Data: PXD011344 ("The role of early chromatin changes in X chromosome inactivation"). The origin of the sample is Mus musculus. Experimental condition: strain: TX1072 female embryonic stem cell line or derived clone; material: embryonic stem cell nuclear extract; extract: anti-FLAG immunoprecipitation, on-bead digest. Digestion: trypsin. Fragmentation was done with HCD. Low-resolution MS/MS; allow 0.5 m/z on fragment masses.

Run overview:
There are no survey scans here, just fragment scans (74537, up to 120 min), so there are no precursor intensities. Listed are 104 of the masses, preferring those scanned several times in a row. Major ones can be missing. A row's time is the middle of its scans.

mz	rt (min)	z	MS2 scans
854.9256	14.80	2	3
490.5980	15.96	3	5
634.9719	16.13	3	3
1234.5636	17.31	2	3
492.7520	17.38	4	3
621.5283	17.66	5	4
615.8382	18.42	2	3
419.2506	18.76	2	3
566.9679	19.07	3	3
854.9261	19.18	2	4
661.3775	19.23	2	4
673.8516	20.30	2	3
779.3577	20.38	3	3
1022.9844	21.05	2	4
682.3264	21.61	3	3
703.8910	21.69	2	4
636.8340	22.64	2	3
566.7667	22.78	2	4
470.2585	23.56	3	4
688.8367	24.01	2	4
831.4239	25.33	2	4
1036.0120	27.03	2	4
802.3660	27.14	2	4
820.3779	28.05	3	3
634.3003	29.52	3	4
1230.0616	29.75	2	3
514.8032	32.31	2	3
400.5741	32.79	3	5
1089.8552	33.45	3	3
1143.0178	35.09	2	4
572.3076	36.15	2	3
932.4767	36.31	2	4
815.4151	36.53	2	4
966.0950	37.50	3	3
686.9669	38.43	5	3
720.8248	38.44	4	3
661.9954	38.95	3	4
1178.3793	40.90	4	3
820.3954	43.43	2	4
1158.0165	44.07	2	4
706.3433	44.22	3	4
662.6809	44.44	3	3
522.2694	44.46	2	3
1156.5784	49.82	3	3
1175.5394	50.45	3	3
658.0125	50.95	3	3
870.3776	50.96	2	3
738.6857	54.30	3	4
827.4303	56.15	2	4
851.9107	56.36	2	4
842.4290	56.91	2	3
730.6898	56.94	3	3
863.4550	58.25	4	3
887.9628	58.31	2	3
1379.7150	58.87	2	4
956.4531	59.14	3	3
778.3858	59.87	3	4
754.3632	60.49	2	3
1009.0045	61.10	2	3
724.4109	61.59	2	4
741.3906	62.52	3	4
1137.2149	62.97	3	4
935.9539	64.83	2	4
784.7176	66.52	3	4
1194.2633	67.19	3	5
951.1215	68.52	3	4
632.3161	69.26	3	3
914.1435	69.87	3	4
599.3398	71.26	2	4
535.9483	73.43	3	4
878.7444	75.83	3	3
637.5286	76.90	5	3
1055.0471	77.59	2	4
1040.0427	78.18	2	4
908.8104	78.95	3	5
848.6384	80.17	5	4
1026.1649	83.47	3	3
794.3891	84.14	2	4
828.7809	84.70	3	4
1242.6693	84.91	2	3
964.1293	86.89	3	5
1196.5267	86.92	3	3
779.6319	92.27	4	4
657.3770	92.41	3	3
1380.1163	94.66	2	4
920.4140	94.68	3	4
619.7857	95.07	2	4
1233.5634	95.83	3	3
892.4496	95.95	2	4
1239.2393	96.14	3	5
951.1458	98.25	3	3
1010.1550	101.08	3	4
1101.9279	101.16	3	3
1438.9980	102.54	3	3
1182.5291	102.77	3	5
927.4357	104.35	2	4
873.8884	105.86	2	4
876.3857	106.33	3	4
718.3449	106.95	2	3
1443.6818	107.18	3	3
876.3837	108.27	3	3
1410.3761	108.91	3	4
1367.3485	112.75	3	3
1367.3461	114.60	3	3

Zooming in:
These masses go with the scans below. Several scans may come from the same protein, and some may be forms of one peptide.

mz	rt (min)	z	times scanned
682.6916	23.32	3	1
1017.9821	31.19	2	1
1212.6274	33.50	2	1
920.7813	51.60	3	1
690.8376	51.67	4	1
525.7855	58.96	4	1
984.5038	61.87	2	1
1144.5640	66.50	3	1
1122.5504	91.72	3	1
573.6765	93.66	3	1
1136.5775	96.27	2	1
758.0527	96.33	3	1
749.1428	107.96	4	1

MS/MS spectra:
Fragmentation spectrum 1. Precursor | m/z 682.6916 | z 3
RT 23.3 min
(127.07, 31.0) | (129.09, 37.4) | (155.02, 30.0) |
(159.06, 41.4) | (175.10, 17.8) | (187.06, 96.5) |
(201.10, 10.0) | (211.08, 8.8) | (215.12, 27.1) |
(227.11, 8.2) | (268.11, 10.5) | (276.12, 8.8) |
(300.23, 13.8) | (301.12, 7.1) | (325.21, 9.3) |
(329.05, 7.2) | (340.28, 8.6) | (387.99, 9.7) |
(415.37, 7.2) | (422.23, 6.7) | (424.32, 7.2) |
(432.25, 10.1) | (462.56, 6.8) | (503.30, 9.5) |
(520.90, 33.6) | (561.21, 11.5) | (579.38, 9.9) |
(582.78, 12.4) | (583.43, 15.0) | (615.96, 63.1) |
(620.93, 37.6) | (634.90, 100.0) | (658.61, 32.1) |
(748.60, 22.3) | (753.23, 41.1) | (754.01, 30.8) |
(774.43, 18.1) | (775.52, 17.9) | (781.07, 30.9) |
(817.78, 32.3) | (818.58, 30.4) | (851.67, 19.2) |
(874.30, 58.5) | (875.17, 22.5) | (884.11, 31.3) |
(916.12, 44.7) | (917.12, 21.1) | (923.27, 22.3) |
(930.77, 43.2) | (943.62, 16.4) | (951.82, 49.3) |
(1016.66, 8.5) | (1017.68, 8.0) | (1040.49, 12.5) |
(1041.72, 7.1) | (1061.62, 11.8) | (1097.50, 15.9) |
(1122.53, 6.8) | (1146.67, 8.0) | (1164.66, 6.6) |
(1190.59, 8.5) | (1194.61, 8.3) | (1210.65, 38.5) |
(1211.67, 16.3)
Likeliest peptide: SVLWNQKETLTNEAKER - 99%
Source protein: Pericentrin (Pcnt, P48725)
Fragment ions:
y1: 175.10
y3: 432.25
y4: 503.30
y7^2: 424.32
y9: 1061.62
y10: 1190.59
y13^2: 781.07
y13^3: 520.90
y14^2: 874.30
y15^2: 930.77
y15^3: 620.93
b2: 187.06
b3: 300.23
b5-17 or y14^3: 583.43
imm. W: 159.06

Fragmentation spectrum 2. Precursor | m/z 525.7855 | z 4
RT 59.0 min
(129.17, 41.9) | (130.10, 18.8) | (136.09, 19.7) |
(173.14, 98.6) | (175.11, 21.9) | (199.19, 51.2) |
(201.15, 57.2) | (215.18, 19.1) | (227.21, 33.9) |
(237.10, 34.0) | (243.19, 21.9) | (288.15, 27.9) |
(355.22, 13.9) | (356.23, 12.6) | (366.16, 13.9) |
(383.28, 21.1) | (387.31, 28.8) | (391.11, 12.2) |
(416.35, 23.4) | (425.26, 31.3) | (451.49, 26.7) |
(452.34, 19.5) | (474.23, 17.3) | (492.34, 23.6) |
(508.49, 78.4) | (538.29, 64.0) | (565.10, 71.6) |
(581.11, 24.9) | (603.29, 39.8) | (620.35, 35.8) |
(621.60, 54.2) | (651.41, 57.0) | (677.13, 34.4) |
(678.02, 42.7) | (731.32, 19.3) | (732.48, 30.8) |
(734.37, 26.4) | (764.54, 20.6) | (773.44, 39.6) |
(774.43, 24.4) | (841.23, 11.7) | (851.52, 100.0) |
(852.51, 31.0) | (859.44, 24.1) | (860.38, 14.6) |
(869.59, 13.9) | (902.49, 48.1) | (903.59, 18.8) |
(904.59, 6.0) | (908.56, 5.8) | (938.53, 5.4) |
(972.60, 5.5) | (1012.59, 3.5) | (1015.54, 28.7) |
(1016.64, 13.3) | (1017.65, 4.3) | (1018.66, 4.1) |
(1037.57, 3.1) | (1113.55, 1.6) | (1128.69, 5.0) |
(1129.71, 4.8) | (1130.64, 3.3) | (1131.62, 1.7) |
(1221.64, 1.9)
Likeliest peptide: KEESEQQLILELEDLRK - 99%
Source protein: Pericentrin (Pcnt, P48725)
Fragment ions:
y3: 416.35
y6: 773.44
y7: 902.49
y8: 1015.54
y8^2: 508.49
y9: 1128.69
y9^2: 565.10
y10^2: 621.60
b4: 474.23
b5: 603.29
b6: 731.32
b6^2: 366.16
b7: 859.44
b8: 972.60
y1-18: 129.17
y6^2 or b3: 387.31
y6 13C: 774.43
b7 13C: 860.38
y7 13C: 903.59
y8 13C: 1016.64

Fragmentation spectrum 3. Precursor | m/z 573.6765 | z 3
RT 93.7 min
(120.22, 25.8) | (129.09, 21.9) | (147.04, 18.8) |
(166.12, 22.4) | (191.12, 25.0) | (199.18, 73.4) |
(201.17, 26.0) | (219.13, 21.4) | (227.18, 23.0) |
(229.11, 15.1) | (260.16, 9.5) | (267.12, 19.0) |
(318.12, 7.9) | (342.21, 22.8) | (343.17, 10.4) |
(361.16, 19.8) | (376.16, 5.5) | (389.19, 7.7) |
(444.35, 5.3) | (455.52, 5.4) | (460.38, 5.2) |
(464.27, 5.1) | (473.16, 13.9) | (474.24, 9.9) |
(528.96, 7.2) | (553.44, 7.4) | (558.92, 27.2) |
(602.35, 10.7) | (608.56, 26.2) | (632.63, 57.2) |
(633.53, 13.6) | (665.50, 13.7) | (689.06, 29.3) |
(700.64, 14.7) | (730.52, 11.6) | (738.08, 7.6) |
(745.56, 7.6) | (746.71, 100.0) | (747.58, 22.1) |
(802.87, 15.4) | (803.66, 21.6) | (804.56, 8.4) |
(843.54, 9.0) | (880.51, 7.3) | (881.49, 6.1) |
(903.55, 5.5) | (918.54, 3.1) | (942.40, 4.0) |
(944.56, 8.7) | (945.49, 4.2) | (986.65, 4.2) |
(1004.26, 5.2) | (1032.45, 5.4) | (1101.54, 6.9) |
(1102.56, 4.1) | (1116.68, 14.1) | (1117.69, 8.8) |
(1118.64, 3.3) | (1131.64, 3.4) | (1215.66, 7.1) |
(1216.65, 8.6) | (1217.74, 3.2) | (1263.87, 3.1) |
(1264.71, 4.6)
Likeliest peptide: LLDLFGDTLKAAVTLK via the M+1 peak - 99%
Source protein: Pericentrin (Pcnt, P48725)
Fragment ions:
y1: 147.04
y2: 260.16
y3: 361.16
y4: 460.38
y7: 730.52
y8: 843.54
y9: 944.56
y9^2: 473.16
y12: 1263.87
y12^2: 632.63
y13^2: 689.06
y14^2: 746.71
y15^2: 802.87
b2: 227.18
b3: 342.21
y1-18: 129.09
a2: 199.18
b10^2 or y11^2: 558.92
y6 or b5: 602.35
y11 or b10: 1116.68
imm. F: 120.22
y9 13C: 945.49

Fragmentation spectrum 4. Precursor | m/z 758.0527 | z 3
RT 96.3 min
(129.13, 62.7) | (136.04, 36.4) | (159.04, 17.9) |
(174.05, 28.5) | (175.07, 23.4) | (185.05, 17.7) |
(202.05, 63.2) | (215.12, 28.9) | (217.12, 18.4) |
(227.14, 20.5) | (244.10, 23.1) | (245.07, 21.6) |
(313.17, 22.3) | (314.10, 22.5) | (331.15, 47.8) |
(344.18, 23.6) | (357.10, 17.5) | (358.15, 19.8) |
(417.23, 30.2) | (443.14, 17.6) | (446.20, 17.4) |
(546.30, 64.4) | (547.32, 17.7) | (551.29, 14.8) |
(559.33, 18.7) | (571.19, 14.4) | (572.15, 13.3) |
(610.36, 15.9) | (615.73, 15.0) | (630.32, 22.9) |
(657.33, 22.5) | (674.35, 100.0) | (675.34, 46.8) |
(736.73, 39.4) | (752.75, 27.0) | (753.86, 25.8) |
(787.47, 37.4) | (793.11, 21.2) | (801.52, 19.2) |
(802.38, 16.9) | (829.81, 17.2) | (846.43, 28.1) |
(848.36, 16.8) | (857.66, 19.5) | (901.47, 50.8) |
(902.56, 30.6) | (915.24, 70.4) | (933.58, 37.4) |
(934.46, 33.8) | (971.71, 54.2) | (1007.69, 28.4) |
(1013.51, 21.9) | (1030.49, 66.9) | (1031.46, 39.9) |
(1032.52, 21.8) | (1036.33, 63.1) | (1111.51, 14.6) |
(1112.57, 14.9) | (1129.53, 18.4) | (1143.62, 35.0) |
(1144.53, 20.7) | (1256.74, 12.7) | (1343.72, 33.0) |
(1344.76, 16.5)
Likeliest peptide: NSEIDELKSLIENLQENQR - 99%
Source protein: Pericentrin (Pcnt, P48725)
Fragment ions:
y3: 417.23
y4: 546.30
y5: 674.35
y6: 787.47
y7: 901.47
y8: 1030.49
y9: 1143.62
y10: 1256.74
y11: 1343.72
y12^2: 736.73
y13^2: 793.11
y14^2: 857.66
y15^2: 915.24
y15^3: 610.36
y16^2: 971.71
y17^2: 1036.33
b2: 202.05
b3: 331.15
b5: 559.33
b7: 801.52
b10: 1129.53
y5-17: 657.33
y8-17: 1013.51
b2-17: 185.05
b3-18: 313.17
b3-17: 314.10
b10-17: 1112.57
a2: 174.05
y4 13C: 547.32
y5 13C: 675.34
y7 13C: 902.56
y8 13C: 1031.46
y9 13C: 1144.53
y11 13C: 1344.76

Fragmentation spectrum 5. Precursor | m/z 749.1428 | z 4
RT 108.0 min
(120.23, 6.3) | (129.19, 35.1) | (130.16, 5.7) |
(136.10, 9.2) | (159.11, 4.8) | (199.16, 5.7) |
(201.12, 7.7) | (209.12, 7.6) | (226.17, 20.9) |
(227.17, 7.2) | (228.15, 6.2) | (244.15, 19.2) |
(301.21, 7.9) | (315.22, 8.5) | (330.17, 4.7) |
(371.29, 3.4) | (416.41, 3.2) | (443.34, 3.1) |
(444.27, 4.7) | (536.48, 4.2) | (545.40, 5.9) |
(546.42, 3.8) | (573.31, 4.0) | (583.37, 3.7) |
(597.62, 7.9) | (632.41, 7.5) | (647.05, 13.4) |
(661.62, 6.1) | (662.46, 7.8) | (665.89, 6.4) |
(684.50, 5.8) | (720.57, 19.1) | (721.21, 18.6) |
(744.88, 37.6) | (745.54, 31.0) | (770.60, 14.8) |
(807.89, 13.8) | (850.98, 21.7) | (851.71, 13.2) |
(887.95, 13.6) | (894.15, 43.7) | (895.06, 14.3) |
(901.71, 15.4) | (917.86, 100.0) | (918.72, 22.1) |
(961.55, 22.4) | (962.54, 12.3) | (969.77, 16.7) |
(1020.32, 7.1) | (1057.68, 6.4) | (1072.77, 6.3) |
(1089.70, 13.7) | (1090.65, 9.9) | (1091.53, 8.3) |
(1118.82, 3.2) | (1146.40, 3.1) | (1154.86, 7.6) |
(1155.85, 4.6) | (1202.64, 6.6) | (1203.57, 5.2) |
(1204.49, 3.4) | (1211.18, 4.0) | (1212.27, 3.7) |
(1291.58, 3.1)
Likeliest peptide: DKAEEIEQLHEVIEKLQSELSLMGPK - 99%
Source protein: Pericentrin (Pcnt, P48725)
Fragment ions:
y3: 301.21
y5: 545.40
y6: 632.41
y7: 745.54
y9: 961.55
y10: 1089.70
y11: 1202.64
y12^2: 665.89
y17^2: 969.77
y17^3: 647.05
y20^2: 1154.86
y21^2: 1211.18
y21^3: 807.89
y22^3: 850.98
y23^3: 894.15
b3: 315.22
b4: 444.27
b5: 573.31
y1-18: 129.19
b2-18 or y2-18: 226.17
b2 or y2: 244.15
y24^3 or b24^3: 917.86
precursor-18^4: 744.88
y9 13C: 962.54
y10 13C: 1090.65
y11 13C: 1203.57

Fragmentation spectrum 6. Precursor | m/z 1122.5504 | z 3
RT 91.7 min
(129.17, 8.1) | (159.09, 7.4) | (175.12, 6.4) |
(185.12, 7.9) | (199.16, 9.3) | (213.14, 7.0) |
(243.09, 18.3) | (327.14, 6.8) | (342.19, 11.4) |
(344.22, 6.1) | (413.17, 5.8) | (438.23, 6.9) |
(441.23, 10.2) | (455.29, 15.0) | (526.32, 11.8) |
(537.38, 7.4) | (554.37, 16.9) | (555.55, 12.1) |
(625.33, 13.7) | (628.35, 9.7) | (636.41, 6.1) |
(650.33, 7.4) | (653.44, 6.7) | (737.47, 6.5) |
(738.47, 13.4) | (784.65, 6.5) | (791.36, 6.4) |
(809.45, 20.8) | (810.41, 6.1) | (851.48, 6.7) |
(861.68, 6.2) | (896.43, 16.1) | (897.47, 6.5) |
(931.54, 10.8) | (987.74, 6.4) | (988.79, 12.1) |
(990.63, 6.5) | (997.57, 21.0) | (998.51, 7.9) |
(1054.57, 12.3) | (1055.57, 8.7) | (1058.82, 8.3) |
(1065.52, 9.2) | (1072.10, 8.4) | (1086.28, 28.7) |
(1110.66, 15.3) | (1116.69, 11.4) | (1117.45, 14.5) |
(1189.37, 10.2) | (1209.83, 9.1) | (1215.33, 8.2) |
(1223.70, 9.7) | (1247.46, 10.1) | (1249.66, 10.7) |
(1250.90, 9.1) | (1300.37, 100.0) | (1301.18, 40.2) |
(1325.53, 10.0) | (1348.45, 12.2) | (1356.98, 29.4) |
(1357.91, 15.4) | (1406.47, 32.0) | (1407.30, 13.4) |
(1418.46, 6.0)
Likeliest peptide: TATEKDVEDFIVTSFDSQELLTSPSHELAR - 90%
Source protein: Pericentrin (Pcnt, P48725)
Fragment ions:
y1: 175.12
y5: 625.33
y7: 809.45
y8: 896.43
y9: 997.57
y10: 1110.66
y11: 1223.70
y14^2: 784.65
y21^2: 1189.37
y25^2: 1418.46
y26^3: 988.79
y28^3: 1065.52
b11: 1249.66
b19^2: 1072.10
y3-17: 342.19
y7-18: 791.36
b6-18: 628.35
precursor-18^3: 1116.69
y7 13C: 810.41
y8 13C: 897.47

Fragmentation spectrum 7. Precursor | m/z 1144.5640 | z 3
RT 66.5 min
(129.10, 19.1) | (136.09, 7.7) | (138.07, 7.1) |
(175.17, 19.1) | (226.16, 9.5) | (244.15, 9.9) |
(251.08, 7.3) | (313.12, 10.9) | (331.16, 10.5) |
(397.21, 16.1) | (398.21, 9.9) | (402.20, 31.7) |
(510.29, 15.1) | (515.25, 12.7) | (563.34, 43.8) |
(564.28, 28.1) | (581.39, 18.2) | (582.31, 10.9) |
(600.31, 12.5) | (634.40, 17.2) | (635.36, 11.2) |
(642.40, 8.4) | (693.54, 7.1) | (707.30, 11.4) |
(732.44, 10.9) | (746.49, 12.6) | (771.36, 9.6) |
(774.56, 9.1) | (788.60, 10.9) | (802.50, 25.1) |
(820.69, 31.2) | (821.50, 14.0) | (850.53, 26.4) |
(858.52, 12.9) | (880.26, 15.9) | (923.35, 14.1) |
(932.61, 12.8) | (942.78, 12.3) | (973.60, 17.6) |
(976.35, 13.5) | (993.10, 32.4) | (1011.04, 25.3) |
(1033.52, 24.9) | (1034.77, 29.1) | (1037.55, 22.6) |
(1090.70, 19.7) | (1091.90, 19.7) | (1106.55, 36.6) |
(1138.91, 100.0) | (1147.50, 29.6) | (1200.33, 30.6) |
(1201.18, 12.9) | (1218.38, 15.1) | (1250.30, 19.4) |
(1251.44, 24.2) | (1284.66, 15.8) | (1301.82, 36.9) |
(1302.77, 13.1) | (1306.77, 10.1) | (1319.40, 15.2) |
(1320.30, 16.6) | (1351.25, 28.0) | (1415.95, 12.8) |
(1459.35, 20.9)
Likeliest peptide: DSQALSEVTTDKGEKESLETHLTWSEELLR - 90%
Source protein: Pericentrin (Pcnt, P48725)
Fragment ions:
y1: 175.17
y6: 746.49
y7: 932.61
y8: 1033.52
y21^2: 1251.44
y22^2: 1301.82
y23^2: 1351.25
y24^2: 1415.95
y25^2: 1459.35
y26^3: 1011.04
y27^3: 1034.77
y29^3: 1106.55
b3: 331.16
b4: 402.20
b5: 515.25
b11: 1147.50
b22^2: 1200.33
b3-18: 313.12
y5-17 or y10^2: 642.40
precursor-18^3: 1138.91

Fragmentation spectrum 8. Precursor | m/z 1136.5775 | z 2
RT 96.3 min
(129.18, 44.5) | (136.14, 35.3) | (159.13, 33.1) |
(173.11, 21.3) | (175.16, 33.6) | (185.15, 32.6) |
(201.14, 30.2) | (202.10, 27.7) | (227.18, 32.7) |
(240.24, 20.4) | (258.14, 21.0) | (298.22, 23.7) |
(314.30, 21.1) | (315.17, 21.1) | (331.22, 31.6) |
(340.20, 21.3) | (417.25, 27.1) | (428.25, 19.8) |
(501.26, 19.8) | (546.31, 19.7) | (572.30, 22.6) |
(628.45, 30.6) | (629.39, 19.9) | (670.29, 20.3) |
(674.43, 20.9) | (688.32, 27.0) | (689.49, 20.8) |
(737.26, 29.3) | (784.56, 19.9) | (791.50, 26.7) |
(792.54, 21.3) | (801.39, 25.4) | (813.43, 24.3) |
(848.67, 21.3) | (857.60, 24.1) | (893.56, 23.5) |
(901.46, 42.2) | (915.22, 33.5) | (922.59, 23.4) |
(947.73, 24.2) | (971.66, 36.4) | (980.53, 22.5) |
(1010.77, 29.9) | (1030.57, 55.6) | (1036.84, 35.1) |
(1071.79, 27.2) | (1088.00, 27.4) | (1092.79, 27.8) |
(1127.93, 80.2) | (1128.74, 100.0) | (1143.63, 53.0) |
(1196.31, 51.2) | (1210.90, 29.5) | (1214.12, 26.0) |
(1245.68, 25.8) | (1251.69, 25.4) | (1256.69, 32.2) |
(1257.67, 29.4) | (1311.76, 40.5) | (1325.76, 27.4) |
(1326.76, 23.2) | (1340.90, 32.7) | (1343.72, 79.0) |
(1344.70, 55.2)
The same neutral mass as scan 4, in a different charge state and at about the same time. The peaks in common include scan 4's y7, y8, y9, y10, y11, y14^2, y15^2 and y16^2.
Likeliest peptide: NSEIDELKSLIENLQENQR - 99%
Source protein: Pericentrin (Pcnt, P48725)
Fragment ions:
y1: 175.16
y3: 417.25
y4: 546.31
y5: 674.43
y7: 901.46
y8: 1030.57
y9: 1143.63
y9^2: 572.30
y10: 1256.69
y11: 1343.72
y14^2: 857.60
y15^2: 915.22
y16^2: 971.66
b2: 202.10
b3: 331.22
b6: 688.32
b7: 801.39
y11-18: 1325.76
y14-18^2: 848.67
b2-17: 185.15
b6-18: 670.29
precursor-18^2: 1127.93
y10 13C: 1257.67
y11-18 13C: 1326.76
y11 13C: 1344.70

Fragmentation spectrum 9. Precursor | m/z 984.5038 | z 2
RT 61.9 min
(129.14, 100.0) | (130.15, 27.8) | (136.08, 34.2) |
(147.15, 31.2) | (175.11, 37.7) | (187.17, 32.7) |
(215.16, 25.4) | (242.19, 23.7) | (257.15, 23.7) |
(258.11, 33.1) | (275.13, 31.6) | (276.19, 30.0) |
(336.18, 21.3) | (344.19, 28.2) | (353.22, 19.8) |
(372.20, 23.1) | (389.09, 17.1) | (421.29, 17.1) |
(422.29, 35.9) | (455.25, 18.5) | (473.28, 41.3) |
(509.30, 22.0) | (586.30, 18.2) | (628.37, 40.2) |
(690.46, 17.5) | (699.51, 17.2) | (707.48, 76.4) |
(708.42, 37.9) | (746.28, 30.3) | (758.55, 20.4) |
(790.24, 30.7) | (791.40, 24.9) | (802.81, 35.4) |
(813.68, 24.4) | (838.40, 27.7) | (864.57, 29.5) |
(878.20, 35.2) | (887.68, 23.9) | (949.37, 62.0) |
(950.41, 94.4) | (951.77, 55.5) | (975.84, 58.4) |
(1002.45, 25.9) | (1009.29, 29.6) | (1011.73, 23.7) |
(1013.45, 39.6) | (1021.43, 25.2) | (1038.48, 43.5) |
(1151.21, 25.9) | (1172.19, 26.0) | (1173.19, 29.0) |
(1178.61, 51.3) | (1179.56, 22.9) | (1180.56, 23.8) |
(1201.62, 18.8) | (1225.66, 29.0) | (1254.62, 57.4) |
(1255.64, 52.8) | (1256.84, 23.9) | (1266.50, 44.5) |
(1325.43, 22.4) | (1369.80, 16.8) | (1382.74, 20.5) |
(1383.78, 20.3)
Likeliest peptide: TLEELKSELSMPTSFQK - 99%
Source protein: Pericentrin (Pcnt, P48725)
Fragment ions:
y1: 147.15
y2: 275.13
y3: 422.29
y4: 509.30
y6: 707.48
y7: 838.40
y9: 1038.48
y11: 1254.62
y12: 1382.74
b2: 215.16
b3: 344.19
b4: 473.28
b5: 586.30
y1-18: 129.14
y2-18: 257.15
y6-17: 690.46
b4-18: 455.25
a2: 187.17
precursor-18^2: 975.84
y6 13C: 708.42
y11 13C: 1255.64
y12 13C: 1383.78

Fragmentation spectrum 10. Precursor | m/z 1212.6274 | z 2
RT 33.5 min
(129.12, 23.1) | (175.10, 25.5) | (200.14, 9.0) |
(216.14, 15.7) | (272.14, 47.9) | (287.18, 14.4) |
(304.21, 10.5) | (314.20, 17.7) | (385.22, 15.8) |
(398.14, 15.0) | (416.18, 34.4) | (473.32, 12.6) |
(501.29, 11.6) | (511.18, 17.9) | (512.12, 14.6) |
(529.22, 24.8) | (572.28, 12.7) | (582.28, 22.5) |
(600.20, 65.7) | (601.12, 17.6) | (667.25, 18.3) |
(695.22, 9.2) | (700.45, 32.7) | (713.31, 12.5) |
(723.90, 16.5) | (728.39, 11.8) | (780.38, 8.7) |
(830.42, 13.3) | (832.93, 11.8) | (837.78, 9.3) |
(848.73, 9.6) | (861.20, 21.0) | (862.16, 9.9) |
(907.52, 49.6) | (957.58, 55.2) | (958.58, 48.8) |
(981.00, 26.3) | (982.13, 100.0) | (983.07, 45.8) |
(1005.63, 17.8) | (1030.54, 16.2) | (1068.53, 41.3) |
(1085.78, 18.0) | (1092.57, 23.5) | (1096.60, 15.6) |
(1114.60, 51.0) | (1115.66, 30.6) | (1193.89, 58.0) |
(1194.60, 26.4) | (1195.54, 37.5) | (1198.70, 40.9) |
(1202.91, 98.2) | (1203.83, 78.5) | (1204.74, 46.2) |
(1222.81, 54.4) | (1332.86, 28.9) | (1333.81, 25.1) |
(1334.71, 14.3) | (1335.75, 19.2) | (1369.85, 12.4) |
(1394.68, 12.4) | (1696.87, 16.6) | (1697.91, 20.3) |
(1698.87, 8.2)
Likeliest peptide: SQAELAKPQELQASQDQVAQVR - 99%
Source protein: Pericentrin (Pcnt, P48725)
Fragment ions:
y1: 175.10
y4: 473.32
y5: 572.28
y6: 700.45
y9: 1030.54
y15: 1696.87
b2: 216.14
b3: 287.18
b4: 416.18
b5: 529.22
b6: 600.20
b7: 728.39
b11: 1195.54
b13: 1394.68
y3-17: 385.22
b4-18: 398.14
b5-18: 511.18
b6-18: 582.28
a5: 501.29
b6 13C: 601.12
y15 13C: 1697.91

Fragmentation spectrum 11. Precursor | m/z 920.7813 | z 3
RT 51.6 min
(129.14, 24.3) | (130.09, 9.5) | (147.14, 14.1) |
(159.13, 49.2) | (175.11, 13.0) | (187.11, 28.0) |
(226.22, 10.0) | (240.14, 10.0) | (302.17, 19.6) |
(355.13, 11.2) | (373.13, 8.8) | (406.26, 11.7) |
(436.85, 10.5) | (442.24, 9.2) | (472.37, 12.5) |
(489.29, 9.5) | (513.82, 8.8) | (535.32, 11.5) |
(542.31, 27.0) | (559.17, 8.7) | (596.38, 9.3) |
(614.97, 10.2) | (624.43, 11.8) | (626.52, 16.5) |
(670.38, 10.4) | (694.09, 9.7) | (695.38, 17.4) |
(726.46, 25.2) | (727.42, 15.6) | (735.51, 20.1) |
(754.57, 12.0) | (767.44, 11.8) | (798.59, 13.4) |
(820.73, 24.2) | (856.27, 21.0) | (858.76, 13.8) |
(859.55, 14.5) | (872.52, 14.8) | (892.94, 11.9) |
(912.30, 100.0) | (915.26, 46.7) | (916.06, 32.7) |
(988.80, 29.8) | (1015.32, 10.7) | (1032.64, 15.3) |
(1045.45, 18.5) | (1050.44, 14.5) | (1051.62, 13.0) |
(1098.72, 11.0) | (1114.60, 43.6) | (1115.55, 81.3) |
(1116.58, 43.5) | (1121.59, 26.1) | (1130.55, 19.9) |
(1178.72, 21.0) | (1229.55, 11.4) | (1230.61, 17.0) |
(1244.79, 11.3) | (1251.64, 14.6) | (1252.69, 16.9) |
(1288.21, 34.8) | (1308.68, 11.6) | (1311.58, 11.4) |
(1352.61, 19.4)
Likeliest peptide: SVDAEGLLHQAGPQELGDAHTVEMQK - 99%
Source protein: Pericentrin (Pcnt, P48725)
Fragment ions:
y1: 147.14
y3: 406.26
y4: 535.32
y6: 735.51
y7: 872.52
y7^2: 436.85
y8^2: 472.37
y10: 1115.55
y11^2: 614.97
y16^2: 856.27
y18^2: 988.80
y21^2: 1130.55
b2: 187.11
b3: 302.17
b4: 373.13
b6: 559.17
b10: 1050.44
b11: 1121.59
y1-18: 129.14
b4-18: 355.13
b10-18: 1032.64
a2: 159.13
y15^2 or y23^3: 820.73
y10 13C: 1116.58

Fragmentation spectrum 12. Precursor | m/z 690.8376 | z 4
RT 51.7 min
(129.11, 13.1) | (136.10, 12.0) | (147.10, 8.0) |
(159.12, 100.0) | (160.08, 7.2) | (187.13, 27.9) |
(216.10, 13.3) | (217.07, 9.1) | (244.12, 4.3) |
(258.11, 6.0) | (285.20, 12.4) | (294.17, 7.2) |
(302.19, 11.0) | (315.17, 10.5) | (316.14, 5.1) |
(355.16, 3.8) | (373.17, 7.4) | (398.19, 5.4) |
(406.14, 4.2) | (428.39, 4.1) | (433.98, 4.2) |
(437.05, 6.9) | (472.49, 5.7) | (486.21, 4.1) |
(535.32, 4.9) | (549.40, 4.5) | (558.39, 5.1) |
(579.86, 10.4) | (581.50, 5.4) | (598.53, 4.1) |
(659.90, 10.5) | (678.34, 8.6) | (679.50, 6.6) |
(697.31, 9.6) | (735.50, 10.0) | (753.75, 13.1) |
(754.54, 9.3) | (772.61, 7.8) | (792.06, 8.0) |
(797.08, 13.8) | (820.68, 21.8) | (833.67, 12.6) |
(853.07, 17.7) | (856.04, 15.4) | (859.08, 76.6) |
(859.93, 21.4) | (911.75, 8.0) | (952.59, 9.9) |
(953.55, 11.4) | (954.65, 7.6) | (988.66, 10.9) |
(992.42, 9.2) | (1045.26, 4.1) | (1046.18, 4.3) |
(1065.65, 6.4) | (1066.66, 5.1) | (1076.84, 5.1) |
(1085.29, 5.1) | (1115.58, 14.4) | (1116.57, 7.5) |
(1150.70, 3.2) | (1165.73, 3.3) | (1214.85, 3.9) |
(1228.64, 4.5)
Same neutral mass as scan 11, in a different charge state and at about the same time. Recurring here: that scan's y1, y3, y4, y6, y8^2, y10, y16^2 and y18^2.
Likeliest peptide: SVDAEGLLHQAGPQELGDAHTVEMQK - 99%
Source protein: Pericentrin (Pcnt, P48725)
Fragment ions:
y1: 147.10
y3: 406.14
y4: 535.32
y6: 735.50
y8^2: 472.49
y10: 1115.58
y10^2: 558.39
y11: 1228.64
y14^2: 792.06
y16^2: 856.04
y18^2: 988.66
y19^2: 1045.26
y19^3: 697.31
y22^3: 797.08
y24^3: 859.08
b2: 187.13
b3: 302.19
b4: 373.17
y1-18: 129.11
y2-17: 258.11
b4-18: 355.16
a2: 159.12
y15^2 or y23^3: 820.68
y10 13C: 1116.57

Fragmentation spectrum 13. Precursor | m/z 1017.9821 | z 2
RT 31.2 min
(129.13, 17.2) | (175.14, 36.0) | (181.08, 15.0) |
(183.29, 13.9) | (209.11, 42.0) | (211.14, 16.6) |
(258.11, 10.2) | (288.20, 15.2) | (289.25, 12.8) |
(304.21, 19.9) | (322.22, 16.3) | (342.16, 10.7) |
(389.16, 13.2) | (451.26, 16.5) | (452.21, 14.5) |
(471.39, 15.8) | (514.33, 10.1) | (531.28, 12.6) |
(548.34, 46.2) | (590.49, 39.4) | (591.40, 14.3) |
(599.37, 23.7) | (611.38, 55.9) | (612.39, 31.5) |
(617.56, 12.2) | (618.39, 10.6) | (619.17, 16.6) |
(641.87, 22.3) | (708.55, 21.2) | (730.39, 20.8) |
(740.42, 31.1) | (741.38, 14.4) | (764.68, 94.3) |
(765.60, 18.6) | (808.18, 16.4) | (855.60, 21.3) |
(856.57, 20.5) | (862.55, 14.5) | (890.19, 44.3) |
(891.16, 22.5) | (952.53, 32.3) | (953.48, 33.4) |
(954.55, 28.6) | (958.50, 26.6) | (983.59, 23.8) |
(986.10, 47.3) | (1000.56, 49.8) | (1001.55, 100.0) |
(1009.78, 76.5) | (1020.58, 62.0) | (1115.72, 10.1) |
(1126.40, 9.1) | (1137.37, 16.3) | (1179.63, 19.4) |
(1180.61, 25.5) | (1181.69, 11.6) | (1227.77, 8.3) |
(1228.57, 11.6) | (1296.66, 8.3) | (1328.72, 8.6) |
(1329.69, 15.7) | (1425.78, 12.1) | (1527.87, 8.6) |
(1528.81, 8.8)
Likeliest peptide: HALEQQTCATPDEPPELR - 99%
Source protein: Pericentrin (Pcnt, P48725)
Fragment ions:
y1: 175.14
y2: 288.20
y4: 514.33
y5: 611.38
y6: 740.42
y8: 952.53
y12: 1328.72
b2: 209.11
b3: 322.22
b4: 451.26
b11: 1180.61
b3-18: 304.21
a2: 181.08
y6 13C: 741.38
b11 13C: 1181.69

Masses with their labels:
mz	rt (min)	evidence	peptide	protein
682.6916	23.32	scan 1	SVLWNQKETLTNEAKER	Pcnt
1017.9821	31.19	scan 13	HALEQQTCATPDEPPELR	Pcnt
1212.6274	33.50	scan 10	SQAELAKPQELQASQDQVAQVR	Pcnt
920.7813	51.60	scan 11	SVDAEGLLHQAGPQELGDAHTVEMQK	Pcnt
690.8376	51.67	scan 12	SVDAEGLLHQAGPQELGDAHTVEMQK	Pcnt
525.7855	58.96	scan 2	KEESEQQLILELEDLRK	Pcnt
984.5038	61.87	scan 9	TLEELKSELSMPTSFQK	Pcnt
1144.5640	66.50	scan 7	DSQALSEVTTDKGEKESLETHLTWSEELLR	Pcnt
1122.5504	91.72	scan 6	TATEKDVEDFIVTSFDSQELLTSPSHELAR	Pcnt
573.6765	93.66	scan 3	LLDLFGDTLKAAVTLK via the M+1 peak	Pcnt
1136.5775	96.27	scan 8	NSEIDELKSLIENLQENQR	Pcnt
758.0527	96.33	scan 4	NSEIDELKSLIENLQENQR	Pcnt
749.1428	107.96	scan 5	DKAEEIEQLHEVIEKLQSELSLMGPK	Pcnt

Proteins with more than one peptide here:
- Scans 1, 2, 3, 4, 5, 6, 7, 8, 9, 10, 11, 12 and 13: 11 peptides of Pericentrin (Pcnt, P48725). These scans cover residues 833-880, 939-954, 1131-1147, 1164-1180, 1436-1454, 1459-1484, 1628-1645, 1937-1966, 2070-2099 and 2580-2596 of its 2898 residues.